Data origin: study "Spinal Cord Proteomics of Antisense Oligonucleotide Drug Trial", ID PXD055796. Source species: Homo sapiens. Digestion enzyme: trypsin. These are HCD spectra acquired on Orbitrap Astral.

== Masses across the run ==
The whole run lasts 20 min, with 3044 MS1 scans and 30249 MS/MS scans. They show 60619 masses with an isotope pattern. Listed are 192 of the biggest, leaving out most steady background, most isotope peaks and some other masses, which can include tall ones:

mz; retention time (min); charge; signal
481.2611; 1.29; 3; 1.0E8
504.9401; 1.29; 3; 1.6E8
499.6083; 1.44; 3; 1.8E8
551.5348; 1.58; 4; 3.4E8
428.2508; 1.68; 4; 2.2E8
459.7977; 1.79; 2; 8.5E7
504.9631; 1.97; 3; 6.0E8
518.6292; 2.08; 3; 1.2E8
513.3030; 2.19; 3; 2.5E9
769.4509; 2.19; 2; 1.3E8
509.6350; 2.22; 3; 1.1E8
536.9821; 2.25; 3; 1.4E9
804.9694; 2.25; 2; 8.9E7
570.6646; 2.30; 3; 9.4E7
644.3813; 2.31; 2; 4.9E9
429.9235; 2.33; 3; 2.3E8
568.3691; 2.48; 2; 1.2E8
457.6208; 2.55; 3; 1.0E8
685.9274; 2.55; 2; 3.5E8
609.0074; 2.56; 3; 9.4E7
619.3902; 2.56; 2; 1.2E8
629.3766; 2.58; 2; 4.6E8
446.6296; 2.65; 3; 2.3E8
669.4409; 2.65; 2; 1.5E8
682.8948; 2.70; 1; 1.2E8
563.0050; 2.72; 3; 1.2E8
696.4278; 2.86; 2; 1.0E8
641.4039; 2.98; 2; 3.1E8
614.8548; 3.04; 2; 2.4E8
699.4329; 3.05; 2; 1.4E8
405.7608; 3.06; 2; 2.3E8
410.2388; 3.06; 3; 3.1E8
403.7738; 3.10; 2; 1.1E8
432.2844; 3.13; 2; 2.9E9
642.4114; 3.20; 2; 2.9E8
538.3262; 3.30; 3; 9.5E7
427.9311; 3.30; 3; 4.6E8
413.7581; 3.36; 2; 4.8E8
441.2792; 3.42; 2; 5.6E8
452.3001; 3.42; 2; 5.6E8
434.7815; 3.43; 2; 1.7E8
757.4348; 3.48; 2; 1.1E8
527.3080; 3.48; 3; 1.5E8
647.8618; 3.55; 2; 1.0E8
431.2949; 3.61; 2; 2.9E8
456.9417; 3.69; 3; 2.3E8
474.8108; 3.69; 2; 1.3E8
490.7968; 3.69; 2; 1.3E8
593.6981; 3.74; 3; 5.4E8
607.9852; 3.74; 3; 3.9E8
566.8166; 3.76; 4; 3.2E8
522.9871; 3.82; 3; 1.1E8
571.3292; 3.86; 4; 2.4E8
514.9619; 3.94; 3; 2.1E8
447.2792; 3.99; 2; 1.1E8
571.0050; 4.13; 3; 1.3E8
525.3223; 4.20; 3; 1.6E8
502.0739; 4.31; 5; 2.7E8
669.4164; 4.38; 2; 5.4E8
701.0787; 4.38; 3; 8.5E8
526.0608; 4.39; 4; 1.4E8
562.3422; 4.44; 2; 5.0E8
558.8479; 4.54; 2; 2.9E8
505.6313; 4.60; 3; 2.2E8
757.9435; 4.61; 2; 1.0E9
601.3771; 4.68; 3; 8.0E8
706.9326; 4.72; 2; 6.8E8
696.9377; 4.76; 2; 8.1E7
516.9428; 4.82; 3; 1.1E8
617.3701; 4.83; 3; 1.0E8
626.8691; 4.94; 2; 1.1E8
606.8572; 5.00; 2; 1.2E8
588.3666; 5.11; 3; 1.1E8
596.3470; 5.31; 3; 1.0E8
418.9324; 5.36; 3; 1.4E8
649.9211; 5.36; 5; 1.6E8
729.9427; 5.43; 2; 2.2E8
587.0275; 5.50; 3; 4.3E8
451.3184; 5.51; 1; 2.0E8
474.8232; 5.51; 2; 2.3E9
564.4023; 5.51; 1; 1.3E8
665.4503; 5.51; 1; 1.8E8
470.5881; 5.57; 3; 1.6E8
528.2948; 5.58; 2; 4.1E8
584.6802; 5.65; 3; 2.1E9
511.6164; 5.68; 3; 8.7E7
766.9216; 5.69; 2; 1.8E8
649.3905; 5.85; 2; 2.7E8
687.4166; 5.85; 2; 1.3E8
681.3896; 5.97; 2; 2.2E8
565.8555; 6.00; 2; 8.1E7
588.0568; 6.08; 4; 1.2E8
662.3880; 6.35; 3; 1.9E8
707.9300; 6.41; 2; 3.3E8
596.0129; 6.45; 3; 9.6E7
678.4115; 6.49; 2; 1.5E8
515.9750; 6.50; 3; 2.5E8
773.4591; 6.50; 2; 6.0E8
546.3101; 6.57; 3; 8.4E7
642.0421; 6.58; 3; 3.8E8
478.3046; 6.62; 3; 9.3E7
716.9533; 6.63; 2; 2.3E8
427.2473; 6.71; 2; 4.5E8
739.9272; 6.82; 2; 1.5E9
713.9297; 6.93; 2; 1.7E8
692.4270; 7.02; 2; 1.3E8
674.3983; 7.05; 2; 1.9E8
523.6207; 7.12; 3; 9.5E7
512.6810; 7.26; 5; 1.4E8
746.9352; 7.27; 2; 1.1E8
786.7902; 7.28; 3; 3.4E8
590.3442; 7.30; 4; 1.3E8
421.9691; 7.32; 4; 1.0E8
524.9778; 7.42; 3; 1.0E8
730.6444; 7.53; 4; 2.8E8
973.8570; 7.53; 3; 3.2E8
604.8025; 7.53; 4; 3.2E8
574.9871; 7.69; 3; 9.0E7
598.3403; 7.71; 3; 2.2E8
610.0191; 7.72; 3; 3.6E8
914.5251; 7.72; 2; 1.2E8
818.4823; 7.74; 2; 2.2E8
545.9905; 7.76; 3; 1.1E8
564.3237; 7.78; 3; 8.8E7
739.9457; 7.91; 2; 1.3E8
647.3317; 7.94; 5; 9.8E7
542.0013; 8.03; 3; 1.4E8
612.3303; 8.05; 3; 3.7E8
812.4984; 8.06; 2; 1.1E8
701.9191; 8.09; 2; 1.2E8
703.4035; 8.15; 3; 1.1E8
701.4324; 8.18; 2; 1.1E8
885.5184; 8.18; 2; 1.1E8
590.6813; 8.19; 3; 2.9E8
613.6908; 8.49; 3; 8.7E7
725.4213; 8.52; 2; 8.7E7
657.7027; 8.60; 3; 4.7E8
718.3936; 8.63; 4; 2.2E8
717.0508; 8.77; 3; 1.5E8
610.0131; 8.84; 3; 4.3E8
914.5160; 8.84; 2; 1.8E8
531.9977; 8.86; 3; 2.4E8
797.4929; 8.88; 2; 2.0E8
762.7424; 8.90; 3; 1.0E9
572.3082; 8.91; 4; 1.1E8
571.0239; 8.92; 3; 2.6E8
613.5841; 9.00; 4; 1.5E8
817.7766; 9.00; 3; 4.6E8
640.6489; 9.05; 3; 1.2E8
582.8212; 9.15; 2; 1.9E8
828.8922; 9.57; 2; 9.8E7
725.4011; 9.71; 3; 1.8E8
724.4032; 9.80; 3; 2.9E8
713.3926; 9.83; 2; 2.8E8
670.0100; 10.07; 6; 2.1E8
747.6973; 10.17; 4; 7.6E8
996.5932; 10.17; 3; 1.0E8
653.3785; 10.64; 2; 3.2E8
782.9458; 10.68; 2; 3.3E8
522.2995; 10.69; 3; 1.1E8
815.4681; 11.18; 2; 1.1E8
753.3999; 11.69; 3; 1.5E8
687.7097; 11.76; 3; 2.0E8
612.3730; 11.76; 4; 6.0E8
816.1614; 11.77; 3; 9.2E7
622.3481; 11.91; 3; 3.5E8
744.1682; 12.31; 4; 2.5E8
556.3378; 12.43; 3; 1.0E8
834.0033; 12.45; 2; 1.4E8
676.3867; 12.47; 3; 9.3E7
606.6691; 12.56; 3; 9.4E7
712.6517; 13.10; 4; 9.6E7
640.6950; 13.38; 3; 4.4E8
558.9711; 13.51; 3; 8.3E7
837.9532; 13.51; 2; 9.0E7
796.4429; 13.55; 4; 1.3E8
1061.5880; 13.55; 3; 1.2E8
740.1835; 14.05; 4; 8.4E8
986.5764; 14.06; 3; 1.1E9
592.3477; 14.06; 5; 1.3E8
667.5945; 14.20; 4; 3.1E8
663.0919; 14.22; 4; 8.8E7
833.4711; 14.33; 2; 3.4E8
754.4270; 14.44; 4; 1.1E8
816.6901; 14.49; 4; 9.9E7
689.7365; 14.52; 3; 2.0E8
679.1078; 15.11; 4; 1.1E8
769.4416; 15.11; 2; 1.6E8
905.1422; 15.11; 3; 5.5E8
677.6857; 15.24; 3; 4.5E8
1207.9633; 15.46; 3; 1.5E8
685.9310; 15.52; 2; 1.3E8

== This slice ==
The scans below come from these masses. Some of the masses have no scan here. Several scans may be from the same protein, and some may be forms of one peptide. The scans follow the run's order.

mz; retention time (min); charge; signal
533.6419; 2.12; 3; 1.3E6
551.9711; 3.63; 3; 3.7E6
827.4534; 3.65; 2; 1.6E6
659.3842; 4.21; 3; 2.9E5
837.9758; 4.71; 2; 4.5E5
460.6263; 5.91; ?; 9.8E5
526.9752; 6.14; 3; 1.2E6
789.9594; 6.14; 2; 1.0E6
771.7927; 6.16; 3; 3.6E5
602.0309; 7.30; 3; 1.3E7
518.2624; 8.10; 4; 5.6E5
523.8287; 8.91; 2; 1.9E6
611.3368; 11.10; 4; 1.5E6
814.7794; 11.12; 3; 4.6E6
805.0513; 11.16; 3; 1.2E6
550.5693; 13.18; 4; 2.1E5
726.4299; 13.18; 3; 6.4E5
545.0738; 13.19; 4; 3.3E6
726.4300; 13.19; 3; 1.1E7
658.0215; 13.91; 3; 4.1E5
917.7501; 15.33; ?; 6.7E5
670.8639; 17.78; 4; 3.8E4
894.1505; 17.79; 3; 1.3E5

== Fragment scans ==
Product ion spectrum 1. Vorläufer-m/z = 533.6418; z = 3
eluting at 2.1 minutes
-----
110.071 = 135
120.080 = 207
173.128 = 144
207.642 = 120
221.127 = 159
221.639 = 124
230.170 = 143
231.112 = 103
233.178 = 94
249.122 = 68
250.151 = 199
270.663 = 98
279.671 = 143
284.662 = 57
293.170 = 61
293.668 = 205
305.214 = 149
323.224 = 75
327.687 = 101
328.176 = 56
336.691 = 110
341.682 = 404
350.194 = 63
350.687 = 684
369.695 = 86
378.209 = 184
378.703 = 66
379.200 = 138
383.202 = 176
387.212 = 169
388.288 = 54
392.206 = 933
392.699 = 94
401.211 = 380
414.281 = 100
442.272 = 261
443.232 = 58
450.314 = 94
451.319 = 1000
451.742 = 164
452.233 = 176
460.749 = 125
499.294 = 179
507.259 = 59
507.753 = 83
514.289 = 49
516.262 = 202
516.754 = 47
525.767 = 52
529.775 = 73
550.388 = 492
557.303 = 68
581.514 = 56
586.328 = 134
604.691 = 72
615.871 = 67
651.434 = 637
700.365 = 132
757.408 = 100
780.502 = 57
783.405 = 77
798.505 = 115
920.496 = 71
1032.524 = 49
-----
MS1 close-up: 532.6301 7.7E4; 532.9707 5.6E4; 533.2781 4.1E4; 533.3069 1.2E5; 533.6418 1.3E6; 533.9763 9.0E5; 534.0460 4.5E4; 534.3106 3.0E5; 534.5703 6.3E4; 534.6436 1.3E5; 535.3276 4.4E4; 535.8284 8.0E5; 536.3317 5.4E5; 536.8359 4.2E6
Possible identities:
- (+304.21)-HGSNTFTVK(+304.21) - 99%
Interpreted peaks: 451.32 -> y1 | 550.39 -> y2 | 651.43 -> y3 | 798.51 -> y4 | 442.27 -> b1 | 221.64 -> b1²⁺ | 499.29 -> b2 | 250.15 -> b2²⁺ | 586.33 -> b3 | 293.67 -> b3²⁺ | 700.37 -> b4 | 350.69 -> b4²⁺ | 401.21 -> b5²⁺ | 284.66 -> b3-H2O²⁺ | 341.68 -> b4-H2O²⁺ | 783.41 -> b5-H2O | 392.21 -> b5-H2O²⁺ | 392.70 -> b5-NH3²⁺ | 516.26 -> b7-H2O²⁺ | 516.75 -> b7-NH3²⁺ | 414.28 -> a1 | 221.13 -> int. TF-CO | 231.11 -> int. TF-H2O | 249.12 -> int. TF | 110.07 -> Imm-H | 120.08 -> Imm-F | 305.21 -> intact tag

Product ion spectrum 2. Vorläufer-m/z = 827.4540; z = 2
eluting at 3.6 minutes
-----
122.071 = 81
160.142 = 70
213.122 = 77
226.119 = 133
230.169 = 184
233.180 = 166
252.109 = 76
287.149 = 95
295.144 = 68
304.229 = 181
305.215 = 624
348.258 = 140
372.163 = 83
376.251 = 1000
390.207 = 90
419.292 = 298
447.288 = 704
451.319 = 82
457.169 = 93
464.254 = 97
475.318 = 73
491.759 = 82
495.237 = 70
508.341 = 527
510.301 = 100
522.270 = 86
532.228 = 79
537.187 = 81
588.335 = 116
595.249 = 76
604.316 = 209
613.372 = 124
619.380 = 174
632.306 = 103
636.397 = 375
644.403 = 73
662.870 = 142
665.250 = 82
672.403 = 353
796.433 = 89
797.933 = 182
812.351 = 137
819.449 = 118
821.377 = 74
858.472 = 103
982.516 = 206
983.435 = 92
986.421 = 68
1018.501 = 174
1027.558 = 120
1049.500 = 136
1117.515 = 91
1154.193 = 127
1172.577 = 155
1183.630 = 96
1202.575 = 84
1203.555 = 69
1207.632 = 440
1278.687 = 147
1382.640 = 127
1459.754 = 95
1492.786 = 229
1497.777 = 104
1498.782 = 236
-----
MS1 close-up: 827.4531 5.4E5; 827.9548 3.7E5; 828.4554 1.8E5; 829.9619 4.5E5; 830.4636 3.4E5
Possible identities:
- (+304.21)-AAPQWC(+57.02)QGK(+304.21) - 99%
Interpreted peaks: 451.32 -> y1 | 508.34 -> y2 | 636.40 -> y3 | 796.43 -> y4 | 982.52 -> y5 | 491.76 -> y5²⁺ | 1207.63 -> y7 | 604.32 -> y7²⁺ | 376.25 -> b1 | 447.29 -> b2 | 672.40 -> b4 | 858.47 -> b5 | 1018.50 -> b6 | 619.38 -> y3-NH3 | 390.21 -> y4-NH3²⁺ | 348.26 -> a1 | 419.29 -> a2 | 644.40 -> a4 | 226.12 -> int. PQ | 305.22 -> intact tag

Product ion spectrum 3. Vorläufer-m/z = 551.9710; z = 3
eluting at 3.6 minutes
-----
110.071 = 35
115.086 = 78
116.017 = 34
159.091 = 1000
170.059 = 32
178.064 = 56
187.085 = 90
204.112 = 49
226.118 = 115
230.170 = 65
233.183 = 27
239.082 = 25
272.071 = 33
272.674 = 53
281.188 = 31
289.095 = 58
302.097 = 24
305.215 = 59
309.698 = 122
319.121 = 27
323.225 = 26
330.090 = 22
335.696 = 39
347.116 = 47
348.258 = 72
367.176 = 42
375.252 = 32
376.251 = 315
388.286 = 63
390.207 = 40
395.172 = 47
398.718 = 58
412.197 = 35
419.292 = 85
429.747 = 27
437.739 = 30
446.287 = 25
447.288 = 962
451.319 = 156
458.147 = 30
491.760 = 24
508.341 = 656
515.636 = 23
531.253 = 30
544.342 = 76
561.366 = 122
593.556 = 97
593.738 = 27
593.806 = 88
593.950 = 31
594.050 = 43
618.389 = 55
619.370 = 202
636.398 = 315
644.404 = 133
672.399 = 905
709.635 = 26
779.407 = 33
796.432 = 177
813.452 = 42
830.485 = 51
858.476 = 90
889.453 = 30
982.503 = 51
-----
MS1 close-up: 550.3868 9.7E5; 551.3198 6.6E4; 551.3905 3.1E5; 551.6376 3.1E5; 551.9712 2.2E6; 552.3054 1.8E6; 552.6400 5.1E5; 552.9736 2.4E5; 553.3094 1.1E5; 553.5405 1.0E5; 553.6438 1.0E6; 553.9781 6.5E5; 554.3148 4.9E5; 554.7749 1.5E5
Same neutral mass as scan 2, at another charge and at about the same time. Shared peaks include that scan's b4, b5, y1, y2, y3, y4, y5 and y5²⁺.
Possible identities:
- (+304.21)-AAPQWC(+57.02)QGK(+304.21) - 99%
Interpreted peaks: 451.32 -> y1 | 508.34 -> y2 | 636.40 -> y3 | 796.43 -> y4 | 398.72 -> y4²⁺ | 982.50 -> y5 | 491.76 -> y5²⁺ | 376.25 -> b1 | 447.29 -> b2 | 544.34 -> b3 | 672.40 -> b4 | 858.48 -> b5 | 618.39 -> y3-H2O | 619.37 -> y3-NH3 | 779.41 -> y4-NH3 | 390.21 -> y4-NH3²⁺ | 348.26 -> a1 | 419.29 -> a2 | 644.40 -> a4 | 830.49 -> a5 | 226.12 -> int. PQ | 289.10 -> int. C(+57.02)Q | 319.12 -> int. WC(+57.02)-CO | 347.12 -> int. WC(+57.02) | 412.20 -> int. PQW | 159.09 -> Imm-W | 305.22 -> intact tag

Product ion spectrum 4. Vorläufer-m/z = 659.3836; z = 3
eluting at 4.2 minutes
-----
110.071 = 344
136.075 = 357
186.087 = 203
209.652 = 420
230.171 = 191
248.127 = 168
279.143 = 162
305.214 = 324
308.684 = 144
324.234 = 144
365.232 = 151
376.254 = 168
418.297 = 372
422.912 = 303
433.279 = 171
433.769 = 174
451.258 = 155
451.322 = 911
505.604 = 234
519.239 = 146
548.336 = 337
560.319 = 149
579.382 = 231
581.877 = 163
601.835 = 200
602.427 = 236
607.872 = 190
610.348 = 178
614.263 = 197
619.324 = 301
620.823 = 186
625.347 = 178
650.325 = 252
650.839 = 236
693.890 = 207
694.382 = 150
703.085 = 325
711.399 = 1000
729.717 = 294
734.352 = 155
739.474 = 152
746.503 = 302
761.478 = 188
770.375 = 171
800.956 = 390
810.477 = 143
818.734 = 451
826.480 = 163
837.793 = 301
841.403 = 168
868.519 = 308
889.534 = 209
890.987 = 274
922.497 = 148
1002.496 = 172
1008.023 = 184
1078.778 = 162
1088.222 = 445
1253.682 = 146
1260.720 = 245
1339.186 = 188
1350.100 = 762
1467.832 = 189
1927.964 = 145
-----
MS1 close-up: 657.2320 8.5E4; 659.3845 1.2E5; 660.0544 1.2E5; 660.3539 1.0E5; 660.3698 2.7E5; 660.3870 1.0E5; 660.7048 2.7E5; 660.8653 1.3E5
Possible identities:
- (+304.21)-ALTALTEQQHQK(+304.21) - 95%
Interpreted peaks: 451.32 -> y1 | 579.38 -> y2 | 601.84 -> y7²⁺ | 693.89 -> y9²⁺ | 800.96 -> y11²⁺ | 376.25 -> b1 | 1260.72 -> b9 | 110.07 -> Imm-H | 305.21 -> intact tag

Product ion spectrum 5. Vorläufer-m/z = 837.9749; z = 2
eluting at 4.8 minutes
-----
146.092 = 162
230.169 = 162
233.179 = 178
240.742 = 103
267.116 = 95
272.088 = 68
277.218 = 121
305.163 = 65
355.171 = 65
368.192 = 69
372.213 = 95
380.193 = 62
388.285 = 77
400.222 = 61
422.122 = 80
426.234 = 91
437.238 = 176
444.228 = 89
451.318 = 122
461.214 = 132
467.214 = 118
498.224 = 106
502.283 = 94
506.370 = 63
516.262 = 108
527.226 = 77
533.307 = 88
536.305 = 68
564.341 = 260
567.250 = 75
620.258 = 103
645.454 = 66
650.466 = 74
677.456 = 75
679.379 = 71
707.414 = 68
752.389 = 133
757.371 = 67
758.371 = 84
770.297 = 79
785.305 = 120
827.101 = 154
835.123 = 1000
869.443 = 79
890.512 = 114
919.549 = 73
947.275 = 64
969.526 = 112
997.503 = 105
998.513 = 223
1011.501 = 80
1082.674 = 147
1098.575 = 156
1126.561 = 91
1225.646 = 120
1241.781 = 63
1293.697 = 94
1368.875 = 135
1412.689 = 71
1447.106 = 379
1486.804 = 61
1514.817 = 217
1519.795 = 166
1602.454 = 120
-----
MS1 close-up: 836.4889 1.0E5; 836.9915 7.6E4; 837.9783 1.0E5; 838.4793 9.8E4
Possible identities:
- (+304.21)-QC(+57.02)YLQQVK(+304.21) - 90%
Interpreted peaks: 451.32 -> y1 | 1082.67 -> y6 | 869.44 -> b4 | 997.50 -> b5 | 533.31 -> y6-NH3²⁺ | 1225.65 -> y7-NH3

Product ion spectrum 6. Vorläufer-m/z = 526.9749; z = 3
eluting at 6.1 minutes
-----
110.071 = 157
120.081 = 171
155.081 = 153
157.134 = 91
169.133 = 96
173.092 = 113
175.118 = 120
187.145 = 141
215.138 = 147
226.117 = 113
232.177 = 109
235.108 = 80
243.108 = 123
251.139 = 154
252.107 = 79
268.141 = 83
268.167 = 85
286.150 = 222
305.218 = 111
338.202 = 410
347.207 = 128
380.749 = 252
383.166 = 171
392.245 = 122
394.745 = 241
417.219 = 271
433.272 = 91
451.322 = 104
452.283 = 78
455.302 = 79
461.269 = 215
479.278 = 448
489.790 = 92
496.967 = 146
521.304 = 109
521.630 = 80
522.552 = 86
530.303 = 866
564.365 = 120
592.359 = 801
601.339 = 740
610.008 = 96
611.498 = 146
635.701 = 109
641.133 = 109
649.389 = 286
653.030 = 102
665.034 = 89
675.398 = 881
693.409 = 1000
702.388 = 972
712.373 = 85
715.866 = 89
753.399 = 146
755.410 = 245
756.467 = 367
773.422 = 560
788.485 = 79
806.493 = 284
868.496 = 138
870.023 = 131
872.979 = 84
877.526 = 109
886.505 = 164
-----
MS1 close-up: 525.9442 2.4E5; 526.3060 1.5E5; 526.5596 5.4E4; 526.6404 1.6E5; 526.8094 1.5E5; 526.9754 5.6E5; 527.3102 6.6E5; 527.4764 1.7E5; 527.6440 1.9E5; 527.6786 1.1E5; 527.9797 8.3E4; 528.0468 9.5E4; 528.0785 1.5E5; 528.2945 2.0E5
Possible identities:
- (+304.21)-SSLTLATAINQR - 99%
Interpreted peaks: 175.12 -> y1 | 417.22 -> y3 | 530.30 -> y4 | 601.34 -> y5 | 702.39 -> y6 | 773.42 -> y7 | 886.51 -> y8 | 392.25 -> b1 | 479.28 -> b2 | 592.36 -> b3 | 693.41 -> b4 | 806.49 -> b5 | 877.53 -> b6 | 286.15 -> y2-NH3 | 755.41 -> y7-H2O | 868.50 -> y8-H2O | 461.27 -> b2-H2O | 675.40 -> b4-H2O | 788.49 -> b5-H2O | 564.37 -> a3 | 521.30 -> prec-NH3³⁺ | 155.08 -> int. AT-H2O | 173.09 -> int. AT | 187.15 -> int. LT-CO | 215.14 -> int. LT | 243.11 -> int. NQ

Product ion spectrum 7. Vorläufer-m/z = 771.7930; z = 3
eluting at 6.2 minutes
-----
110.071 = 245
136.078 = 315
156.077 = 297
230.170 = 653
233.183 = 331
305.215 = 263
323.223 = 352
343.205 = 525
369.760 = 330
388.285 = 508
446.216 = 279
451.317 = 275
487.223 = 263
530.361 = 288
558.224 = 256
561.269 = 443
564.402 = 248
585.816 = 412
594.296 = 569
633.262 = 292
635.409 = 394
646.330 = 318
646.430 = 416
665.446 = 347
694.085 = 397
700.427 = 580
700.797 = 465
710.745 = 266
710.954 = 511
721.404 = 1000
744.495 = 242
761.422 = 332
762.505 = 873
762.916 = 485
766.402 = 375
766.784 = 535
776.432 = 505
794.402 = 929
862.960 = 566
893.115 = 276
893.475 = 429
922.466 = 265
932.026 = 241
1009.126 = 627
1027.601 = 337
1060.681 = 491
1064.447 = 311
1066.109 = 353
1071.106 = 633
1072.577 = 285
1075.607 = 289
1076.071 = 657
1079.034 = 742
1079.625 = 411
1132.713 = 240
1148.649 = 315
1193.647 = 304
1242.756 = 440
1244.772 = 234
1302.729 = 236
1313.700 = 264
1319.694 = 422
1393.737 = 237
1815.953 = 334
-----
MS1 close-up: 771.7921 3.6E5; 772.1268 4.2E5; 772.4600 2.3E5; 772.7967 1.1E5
Possible identities:
- (+304.21)-C(+57.02)ESIVEPK(+304.21)PTLK(+304.21) - 99%
Interpreted peaks: 451.32 -> y1 | 564.40 -> y2 | 665.45 -> y3 | 762.51 -> y4 | 646.43 -> y6²⁺ | 710.95 -> y7²⁺ | 594.30 -> b2 | 794.40 -> b4 | 893.48 -> b5 | 776.43 -> b8²⁺ | 932.03 -> b11²⁺ | 744.50 -> y4-H2O | 766.40 -> a4 | 305.22 -> intact tag

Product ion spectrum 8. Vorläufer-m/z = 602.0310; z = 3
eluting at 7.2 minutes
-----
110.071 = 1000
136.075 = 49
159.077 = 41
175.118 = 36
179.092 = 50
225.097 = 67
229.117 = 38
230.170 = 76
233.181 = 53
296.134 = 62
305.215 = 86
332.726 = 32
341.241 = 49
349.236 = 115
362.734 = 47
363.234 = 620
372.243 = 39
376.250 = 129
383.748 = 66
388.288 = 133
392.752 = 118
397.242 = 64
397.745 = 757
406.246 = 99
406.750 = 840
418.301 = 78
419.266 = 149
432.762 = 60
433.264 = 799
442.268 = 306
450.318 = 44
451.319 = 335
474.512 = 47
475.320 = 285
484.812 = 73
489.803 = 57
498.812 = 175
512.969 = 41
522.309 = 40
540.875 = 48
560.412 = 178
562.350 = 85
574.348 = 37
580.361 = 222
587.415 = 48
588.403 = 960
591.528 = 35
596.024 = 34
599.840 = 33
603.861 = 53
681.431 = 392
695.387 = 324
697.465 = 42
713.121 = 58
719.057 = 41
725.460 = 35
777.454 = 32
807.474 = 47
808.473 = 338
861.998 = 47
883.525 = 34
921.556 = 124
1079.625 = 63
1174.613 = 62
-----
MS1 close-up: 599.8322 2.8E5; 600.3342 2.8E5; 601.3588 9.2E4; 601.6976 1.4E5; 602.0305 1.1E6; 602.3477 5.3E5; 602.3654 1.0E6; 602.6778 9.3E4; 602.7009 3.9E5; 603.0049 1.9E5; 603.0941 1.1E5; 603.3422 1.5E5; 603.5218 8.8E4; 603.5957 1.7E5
Possible identities:
- (+304.21)-LGIHSALLDEK(+304.21) - 99%
Interpreted peaks: 451.32 -> y1 | 580.36 -> y2 | 695.39 -> y3 | 808.47 -> y4 | 921.56 -> y5 | 1079.63 -> y7 | 418.30 -> b1 | 475.32 -> b2 | 588.40 -> b3 | 725.46 -> b4 | 363.23 -> b4²⁺ | 406.75 -> b5²⁺ | 883.53 -> b6 | 442.27 -> b6²⁺ | 498.81 -> b7²⁺ | 562.35 -> y2-H2O | 599.84 -> y8-H2O²⁺ | 397.75 -> b5-H2O²⁺ | 433.26 -> b6-H2O²⁺ | 489.80 -> b7-H2O²⁺ | 603.86 -> b9-H2O²⁺ | 560.41 -> a3 | 697.47 -> a4 | 596.02 -> prec-H2O³⁺ | 159.08 -> int. SA | 225.10 -> int. HS | 229.12 -> int. LD | 296.13 -> int. HSA | 110.07 -> Imm-H | 305.22 -> intact tag

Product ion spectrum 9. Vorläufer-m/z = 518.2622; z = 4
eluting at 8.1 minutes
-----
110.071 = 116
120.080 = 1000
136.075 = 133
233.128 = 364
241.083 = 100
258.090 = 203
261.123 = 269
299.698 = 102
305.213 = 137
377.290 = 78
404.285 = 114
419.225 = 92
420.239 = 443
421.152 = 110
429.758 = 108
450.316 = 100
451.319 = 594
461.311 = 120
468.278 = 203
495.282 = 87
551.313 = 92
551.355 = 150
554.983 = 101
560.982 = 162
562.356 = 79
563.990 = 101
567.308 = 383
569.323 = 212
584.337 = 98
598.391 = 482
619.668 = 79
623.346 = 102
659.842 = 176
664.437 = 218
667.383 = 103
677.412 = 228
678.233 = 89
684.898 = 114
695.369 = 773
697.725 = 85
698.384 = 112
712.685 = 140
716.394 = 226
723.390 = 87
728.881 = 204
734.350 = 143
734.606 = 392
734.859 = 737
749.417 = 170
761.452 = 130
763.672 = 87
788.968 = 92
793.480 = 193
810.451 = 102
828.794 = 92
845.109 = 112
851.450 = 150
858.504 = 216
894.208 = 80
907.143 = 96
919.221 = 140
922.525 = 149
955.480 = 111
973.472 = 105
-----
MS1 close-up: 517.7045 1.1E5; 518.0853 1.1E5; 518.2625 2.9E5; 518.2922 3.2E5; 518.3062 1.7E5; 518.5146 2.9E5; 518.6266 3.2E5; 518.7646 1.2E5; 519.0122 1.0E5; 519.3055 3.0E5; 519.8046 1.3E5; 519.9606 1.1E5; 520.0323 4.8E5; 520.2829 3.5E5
Possible identities:
- (+304.21)-YTFPC(+57.02)PYC(+57.02)PEK(+304.21) - 99%
Interpreted peaks: 451.32 -> y1 | 677.41 -> y3 | 419.23 -> y4²⁺ | 468.28 -> b1 | 569.32 -> b2 | 716.39 -> b3 | 973.47 -> b5 | 551.31 -> b2-H2O | 698.38 -> b3-H2O | 421.15 -> int. C(+57.02)PY | 678.23 -> int. PC(+57.02)PYC(+57.02) | 120.08 -> Imm-F | 136.08 -> Imm-Y | 305.21 -> intact tag

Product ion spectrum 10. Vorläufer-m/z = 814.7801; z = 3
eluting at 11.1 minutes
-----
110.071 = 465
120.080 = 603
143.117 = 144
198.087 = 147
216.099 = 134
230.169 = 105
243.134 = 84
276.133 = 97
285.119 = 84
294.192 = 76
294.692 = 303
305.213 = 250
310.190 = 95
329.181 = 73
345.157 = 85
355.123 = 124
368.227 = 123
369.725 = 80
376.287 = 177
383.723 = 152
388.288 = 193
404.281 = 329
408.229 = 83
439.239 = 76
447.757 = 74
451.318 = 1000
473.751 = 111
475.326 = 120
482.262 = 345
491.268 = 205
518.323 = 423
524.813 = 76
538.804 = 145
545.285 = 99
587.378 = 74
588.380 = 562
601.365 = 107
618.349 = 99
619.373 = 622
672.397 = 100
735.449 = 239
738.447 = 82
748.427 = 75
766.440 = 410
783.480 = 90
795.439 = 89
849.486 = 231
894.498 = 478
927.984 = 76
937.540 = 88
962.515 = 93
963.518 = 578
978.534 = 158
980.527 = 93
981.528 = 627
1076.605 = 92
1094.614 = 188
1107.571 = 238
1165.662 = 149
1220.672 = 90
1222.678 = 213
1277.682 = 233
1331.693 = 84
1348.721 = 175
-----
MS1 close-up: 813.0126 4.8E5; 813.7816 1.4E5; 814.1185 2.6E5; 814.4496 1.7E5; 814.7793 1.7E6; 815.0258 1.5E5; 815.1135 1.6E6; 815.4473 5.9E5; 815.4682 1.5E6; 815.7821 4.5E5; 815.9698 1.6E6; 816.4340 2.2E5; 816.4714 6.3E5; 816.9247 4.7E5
Possible identities:
- (+304.21)-VNTFQSIAGLEENFHK(+304.21) - 99%
Interpreted peaks: 451.32 -> y1 | 588.38 -> y2 | 294.69 -> y2²⁺ | 735.45 -> y3 | 368.23 -> y3²⁺ | 849.49 -> y4 | 978.53 -> y5 | 1107.57 -> y6 | 1220.67 -> y7 | 1277.68 -> y8 | 1348.72 -> y9 | 404.28 -> b1 | 518.32 -> b2 | 619.37 -> b3 | 766.44 -> b4 | 894.50 -> b5 | 981.53 -> b6 | 1094.61 -> b7 | 1165.66 -> b8 | 1222.68 -> b9 | 545.29 -> y6-H2O²⁺ | 1331.69 -> y9-NH3 | 601.37 -> b3-H2O | 748.43 -> b4-H2O | 963.52 -> b6-H2O | 1076.61 -> b7-H2O | 376.29 -> a1 | 738.45 -> a4 | 198.09 -> int. NT-H2O | 216.10 -> int. NT | 243.13 -> int. LE | 276.13 -> int. FQ | 329.18 -> int. QSI | 110.07 -> Imm-H | 120.08 -> Imm-F | 305.21 -> intact tag

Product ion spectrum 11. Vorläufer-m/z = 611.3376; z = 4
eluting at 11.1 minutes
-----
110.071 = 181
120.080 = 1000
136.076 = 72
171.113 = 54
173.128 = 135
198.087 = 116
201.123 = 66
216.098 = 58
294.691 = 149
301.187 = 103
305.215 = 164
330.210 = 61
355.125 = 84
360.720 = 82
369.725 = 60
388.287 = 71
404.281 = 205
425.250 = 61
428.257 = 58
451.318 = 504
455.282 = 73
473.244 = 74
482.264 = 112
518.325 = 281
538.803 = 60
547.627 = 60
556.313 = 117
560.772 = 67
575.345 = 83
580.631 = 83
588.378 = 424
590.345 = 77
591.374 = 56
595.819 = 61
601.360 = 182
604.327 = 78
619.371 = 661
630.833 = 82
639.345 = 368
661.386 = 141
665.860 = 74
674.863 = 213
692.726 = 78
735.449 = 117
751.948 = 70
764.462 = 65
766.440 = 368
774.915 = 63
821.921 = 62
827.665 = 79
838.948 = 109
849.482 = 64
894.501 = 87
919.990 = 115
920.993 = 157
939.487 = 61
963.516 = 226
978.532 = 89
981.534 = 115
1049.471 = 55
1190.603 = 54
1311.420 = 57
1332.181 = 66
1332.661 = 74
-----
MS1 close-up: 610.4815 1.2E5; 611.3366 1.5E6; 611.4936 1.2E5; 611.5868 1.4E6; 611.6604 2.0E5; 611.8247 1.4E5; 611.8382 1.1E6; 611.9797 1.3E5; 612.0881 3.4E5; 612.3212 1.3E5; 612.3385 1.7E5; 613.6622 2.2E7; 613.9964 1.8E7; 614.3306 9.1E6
The same neutral mass as scan 10, at another charge and at about the same time. The peaks in common include scan 10's b5, b6, y1, y2, y2²⁺, y3, y4 and y5.
Possible identities:
- (+304.21)-VNTFQSIAGLEENFHK(+304.21) - 99%
Interpreted peaks: 451.32 -> y1 | 588.38 -> y2 | 294.69 -> y2²⁺ | 735.45 -> y3 | 849.48 -> y4 | 425.25 -> y4²⁺ | 978.53 -> y5 | 639.35 -> y8²⁺ | 674.86 -> y9²⁺ | 774.92 -> y11²⁺ | 838.95 -> y12²⁺ | 404.28 -> b1 | 518.33 -> b2 | 619.37 -> b3 | 766.44 -> b4 | 894.50 -> b5 | 981.53 -> b6 | 630.83 -> y8-NH3²⁺ | 665.86 -> y9-H2O²⁺ | 601.36 -> b3-H2O | 963.52 -> b6-H2O | 591.37 -> a3 | 171.11 -> int. GL | 173.13 -> int. SI-CO | 198.09 -> int. NT-H2O | 201.12 -> int. SI | 216.10 -> int. NT | 110.07 -> Imm-H | 120.08 -> Imm-F | 305.22 -> intact tag

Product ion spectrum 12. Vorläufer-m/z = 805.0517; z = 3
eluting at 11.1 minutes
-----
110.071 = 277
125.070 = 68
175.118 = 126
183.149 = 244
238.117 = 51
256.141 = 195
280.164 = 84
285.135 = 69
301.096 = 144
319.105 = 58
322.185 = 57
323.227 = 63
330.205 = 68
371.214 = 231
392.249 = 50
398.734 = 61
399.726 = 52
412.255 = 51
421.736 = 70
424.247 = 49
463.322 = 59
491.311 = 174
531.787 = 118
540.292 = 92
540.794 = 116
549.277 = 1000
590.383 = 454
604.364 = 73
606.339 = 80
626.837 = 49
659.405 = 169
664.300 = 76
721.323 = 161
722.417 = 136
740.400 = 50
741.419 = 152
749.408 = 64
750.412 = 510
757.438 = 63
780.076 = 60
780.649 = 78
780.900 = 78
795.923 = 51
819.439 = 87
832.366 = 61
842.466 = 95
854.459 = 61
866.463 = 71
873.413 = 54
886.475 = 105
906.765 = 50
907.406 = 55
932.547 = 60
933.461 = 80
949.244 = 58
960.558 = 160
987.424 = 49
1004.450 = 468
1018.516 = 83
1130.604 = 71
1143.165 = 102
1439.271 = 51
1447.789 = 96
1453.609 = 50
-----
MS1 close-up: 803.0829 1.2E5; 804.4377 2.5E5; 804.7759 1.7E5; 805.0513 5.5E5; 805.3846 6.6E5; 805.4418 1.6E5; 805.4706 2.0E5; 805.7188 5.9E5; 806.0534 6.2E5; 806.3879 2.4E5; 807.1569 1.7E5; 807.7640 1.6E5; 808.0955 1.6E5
Possible identities:
- (+304.21)-SVVC(+57.02)PIC(+57.02)ASMPWGDPNYR - 99%
Interpreted peaks: 175.12 -> y1 | 549.28 -> y4 | 664.30 -> y5 | 721.32 -> y6 | 907.41 -> y7 | 1004.45 -> y8 | 1453.61 -> y12 | 832.37 -> y14²⁺ | 392.25 -> b1 | 491.31 -> b2 | 590.38 -> b3 | 750.41 -> b4 | 960.56 -> b6 | 987.42 -> y8-NH3 | 463.32 -> a2 | 722.42 -> a4 | 932.55 -> a6 | 301.10 -> int. C(+57.02)AS-H2O | 319.11 -> int. C(+57.02)AS

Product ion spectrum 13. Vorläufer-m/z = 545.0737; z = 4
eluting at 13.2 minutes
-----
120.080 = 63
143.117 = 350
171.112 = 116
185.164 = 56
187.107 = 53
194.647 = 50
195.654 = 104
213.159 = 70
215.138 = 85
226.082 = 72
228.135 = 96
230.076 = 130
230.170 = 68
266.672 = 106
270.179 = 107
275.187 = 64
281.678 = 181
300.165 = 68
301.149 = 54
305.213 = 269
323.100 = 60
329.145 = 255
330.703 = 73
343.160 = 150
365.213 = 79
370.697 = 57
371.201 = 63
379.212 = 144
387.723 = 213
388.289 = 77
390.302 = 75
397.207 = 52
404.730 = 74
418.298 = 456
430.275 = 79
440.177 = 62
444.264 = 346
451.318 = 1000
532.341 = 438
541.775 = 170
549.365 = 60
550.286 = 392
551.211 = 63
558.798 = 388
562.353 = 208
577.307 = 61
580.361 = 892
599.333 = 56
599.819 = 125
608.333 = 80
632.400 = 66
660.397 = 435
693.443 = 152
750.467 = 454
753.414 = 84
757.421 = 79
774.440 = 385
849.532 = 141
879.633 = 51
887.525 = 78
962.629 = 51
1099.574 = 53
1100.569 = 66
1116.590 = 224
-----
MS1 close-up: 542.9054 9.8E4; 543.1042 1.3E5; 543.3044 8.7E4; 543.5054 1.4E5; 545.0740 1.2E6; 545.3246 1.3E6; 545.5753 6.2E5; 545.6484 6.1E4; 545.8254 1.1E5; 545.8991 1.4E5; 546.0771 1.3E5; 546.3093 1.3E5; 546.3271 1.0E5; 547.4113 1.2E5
Possible identities:
- (+304.21)-LNQNLNDVLVGLEK(+304.21) - 99%
Interpreted peaks: 451.32 -> y1 | 580.36 -> y2 | 693.44 -> y3 | 750.47 -> y4 | 849.53 -> y5 | 418.30 -> b1 | 532.34 -> b2 | 660.40 -> b3 | 774.44 -> b4 | 887.53 -> b5 | 1116.59 -> b7 | 562.35 -> y2-H2O | 281.68 -> y2-H2O²⁺ | 757.42 -> b4-NH3 | 1099.57 -> b7-NH3 | 390.30 -> a1 | 632.40 -> a3 | 143.12 -> int. GL-CO | 171.11 -> int. GL | 185.16 -> int. VL-CO | 213.16 -> int. VL | 228.14 -> int. NL | 230.08 -> int. ND | 270.18 -> int. LVG | 329.15 -> int. NDV | 343.16 -> int. LND | 305.21 -> intact tag | 1100.57 -> b7-NH3 iso1

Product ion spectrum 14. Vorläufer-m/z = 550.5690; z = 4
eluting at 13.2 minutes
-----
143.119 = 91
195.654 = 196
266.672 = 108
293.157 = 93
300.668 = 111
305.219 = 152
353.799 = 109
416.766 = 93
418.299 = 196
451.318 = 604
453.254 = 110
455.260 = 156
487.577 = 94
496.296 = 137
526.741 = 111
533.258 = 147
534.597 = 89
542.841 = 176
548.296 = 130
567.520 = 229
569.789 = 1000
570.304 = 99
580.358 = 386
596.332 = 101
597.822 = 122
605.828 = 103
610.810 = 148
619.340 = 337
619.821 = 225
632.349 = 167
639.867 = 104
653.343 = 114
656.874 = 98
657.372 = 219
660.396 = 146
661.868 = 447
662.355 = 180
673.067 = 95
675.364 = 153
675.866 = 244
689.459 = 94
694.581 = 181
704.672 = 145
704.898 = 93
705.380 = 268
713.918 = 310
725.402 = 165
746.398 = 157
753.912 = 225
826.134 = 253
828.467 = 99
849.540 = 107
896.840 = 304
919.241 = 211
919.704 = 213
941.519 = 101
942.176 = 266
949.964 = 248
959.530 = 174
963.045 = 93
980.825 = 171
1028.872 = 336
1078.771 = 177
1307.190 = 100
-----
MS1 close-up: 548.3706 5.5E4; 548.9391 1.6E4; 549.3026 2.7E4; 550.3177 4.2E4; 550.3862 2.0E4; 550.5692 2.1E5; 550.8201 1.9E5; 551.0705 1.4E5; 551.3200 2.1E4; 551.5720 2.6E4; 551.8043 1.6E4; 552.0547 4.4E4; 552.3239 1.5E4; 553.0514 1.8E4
Possible identities:
- (+304.21)-LNQNLNDVLVGLEK(+304.21) + a sodium ion in place of a proton (+21.982 Da) (site open) - 40%
Interpreted peaks: 451.32 -> y1 | 580.36 -> y2 | 849.54 -> y5 | 656.87 -> y9²⁺ | 418.30 -> b1 | 660.40 -> b3 | 416.77 -> y5-NH3²⁺ | 704.90 -> y10-NH3²⁺

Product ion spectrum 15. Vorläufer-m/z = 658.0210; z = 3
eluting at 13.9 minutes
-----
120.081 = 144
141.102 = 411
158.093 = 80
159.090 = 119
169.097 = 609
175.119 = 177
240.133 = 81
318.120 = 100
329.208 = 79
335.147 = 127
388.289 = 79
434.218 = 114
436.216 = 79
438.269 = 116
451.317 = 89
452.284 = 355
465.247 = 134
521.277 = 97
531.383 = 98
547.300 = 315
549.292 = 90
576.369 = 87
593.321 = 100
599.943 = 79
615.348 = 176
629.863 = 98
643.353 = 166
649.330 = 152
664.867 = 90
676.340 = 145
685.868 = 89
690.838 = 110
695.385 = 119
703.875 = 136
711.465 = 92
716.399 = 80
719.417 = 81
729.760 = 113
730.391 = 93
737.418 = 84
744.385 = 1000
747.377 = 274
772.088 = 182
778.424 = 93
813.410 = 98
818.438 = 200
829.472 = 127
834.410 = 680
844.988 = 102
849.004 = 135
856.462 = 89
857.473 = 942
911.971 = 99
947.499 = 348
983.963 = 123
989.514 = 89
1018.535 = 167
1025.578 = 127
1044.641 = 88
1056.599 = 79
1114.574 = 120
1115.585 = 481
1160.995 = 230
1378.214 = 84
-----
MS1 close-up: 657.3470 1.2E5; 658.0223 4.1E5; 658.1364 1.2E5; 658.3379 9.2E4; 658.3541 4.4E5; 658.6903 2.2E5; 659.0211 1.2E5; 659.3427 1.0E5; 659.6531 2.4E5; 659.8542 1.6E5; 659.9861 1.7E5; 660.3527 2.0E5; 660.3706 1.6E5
Possible identities:
- (+304.21)-FYELPALSAEIVC(+57.02)R - 99%
Interpreted peaks: 175.12 -> y1 | 335.15 -> y2 | 434.22 -> y3 | 547.30 -> y4 | 676.34 -> y5 | 747.38 -> y6 | 834.41 -> y7 | 947.50 -> y8 | 1018.54 -> y9 | 1115.59 -> y10 | 452.28 -> b1 | 615.35 -> b2 | 744.39 -> b3 | 857.47 -> b4 | 1025.58 -> b6 | 158.09 -> y1-NH3 | 318.12 -> y2-NH3 | 465.25 -> y8-H2O²⁺ | 549.29 -> y10-H2O²⁺ | 716.40 -> a3 | 829.47 -> a4 | 141.10 -> int. PA-CO | 169.10 -> int. PA | 120.08 -> Imm-F

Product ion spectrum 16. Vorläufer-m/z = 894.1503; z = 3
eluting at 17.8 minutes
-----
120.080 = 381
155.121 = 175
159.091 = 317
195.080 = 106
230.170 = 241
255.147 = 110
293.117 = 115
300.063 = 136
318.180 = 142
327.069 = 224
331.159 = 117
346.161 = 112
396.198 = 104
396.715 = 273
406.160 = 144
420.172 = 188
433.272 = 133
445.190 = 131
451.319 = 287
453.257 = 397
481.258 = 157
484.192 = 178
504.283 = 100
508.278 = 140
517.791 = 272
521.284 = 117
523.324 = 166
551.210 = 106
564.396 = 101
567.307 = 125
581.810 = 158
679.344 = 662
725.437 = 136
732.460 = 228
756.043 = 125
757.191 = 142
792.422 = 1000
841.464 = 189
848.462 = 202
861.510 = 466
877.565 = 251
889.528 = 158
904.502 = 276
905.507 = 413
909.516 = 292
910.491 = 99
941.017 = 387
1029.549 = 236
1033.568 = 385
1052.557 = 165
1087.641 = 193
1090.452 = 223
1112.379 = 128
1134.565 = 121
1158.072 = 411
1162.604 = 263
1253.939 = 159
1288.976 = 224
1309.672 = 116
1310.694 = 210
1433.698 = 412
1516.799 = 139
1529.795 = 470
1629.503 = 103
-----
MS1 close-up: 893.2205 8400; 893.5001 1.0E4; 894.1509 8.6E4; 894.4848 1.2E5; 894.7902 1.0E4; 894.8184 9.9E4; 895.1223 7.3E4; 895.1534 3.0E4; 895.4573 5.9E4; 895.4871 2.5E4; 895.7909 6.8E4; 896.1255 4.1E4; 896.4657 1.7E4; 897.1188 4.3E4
Possible identities:
- (+304.21)-QMDLLQEFYETTLEALK(+304.21) - 99%
Interpreted peaks: 451.32 -> y1 | 564.40 -> y2 | 877.57 -> y5 | 433.27 -> b1 | 679.34 -> b3 | 792.42 -> b4 | 905.51 -> b5 | 1033.57 -> b6 | 1162.60 -> b7 | 1309.67 -> b8 | 120.08 -> Imm-F

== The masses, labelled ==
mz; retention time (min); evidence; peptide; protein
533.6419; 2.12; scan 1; (+304.21)-HGSNTFTVK(+304.21); BIN1
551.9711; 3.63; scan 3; (+304.21)-AAPQWC(+57.02)QGK(+304.21); BIN1
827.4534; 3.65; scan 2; (+304.21)-AAPQWC(+57.02)QGK(+304.21); BIN1
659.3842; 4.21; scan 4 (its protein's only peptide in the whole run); (+304.21)-ALTALTEQQHQK(+304.21); BHLHE41 (rests on one peptide)
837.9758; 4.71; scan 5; (+304.21)-QC(+57.02)YLQQVK(+304.21); RNF213
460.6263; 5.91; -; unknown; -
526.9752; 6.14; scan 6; (+304.21)-SSLTLATAINQR; RNF213
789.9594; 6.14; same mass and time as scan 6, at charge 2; (+304.21)-SSLTLATAINQR; RNF213
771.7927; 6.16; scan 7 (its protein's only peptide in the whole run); (+304.21)-C(+57.02)ESIVEPK(+304.21)PTLK(+304.21); P2RX7 (rests on one peptide)
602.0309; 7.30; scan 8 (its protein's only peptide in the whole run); (+304.21)-LGIHSALLDEK(+304.21); GLRX5 (rests on one peptide)
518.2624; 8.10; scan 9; (+304.21)-YTFPC(+57.02)PYC(+57.02)PEK(+304.21); RNF114
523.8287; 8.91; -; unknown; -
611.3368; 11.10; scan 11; (+304.21)-VNTFQSIAGLEENFHK(+304.21); BIN1
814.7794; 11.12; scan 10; (+304.21)-VNTFQSIAGLEENFHK(+304.21); BIN1
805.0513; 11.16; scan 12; (+304.21)-SVVC(+57.02)PIC(+57.02)ASMPWGDPNYR; RNF114
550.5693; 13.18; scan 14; (+304.21)-LNQNLNDVLVGLEK(+304.21) + a sodium ion in place of a proton (+21.982 Da) (site open) (only a guess); BIN1, if the peptide is right
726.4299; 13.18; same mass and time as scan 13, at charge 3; (+304.21)-LNQNLNDVLVGLEK(+304.21); BIN1
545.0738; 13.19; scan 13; (+304.21)-LNQNLNDVLVGLEK(+304.21); BIN1
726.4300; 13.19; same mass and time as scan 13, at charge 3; (+304.21)-LNQNLNDVLVGLEK(+304.21); BIN1
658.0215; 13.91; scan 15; (+304.21)-FYELPALSAEIVC(+57.02)R; RNF213
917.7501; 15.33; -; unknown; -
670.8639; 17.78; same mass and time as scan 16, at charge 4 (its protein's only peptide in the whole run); (+304.21)-QMDLLQEFYETTLEALK(+304.21); COPS2 (rests on one peptide)
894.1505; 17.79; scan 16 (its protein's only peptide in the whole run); (+304.21)-QMDLLQEFYETTLEALK(+304.21); COPS2 (rests on one peptide)

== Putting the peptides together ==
- Scans 1, 2, 3, 10, 11 and 13: 4 peptides of Myc box-dependent-interacting protein 1 (BIN1, O00499). These scans cover residues 181-189, 239-254, 259-272 and 274-282 of its 593 residues. Scan 14 may belong here too.
- Scans 5, 6 and 15: 3 peptides of E3 ubiquitin-protein ligase RNF213 (RNF213, Q63HN8). These scans cover residues 864-877, 1532-1543 and 4257-4264 of its 5207 residues.
- Scans 9 and 12: 2 peptides of E3 ubiquitin-protein ligase RNF114 (RNF114, Q9Y508). These scans cover residues 139-149 and 170-187 of its 228 residues.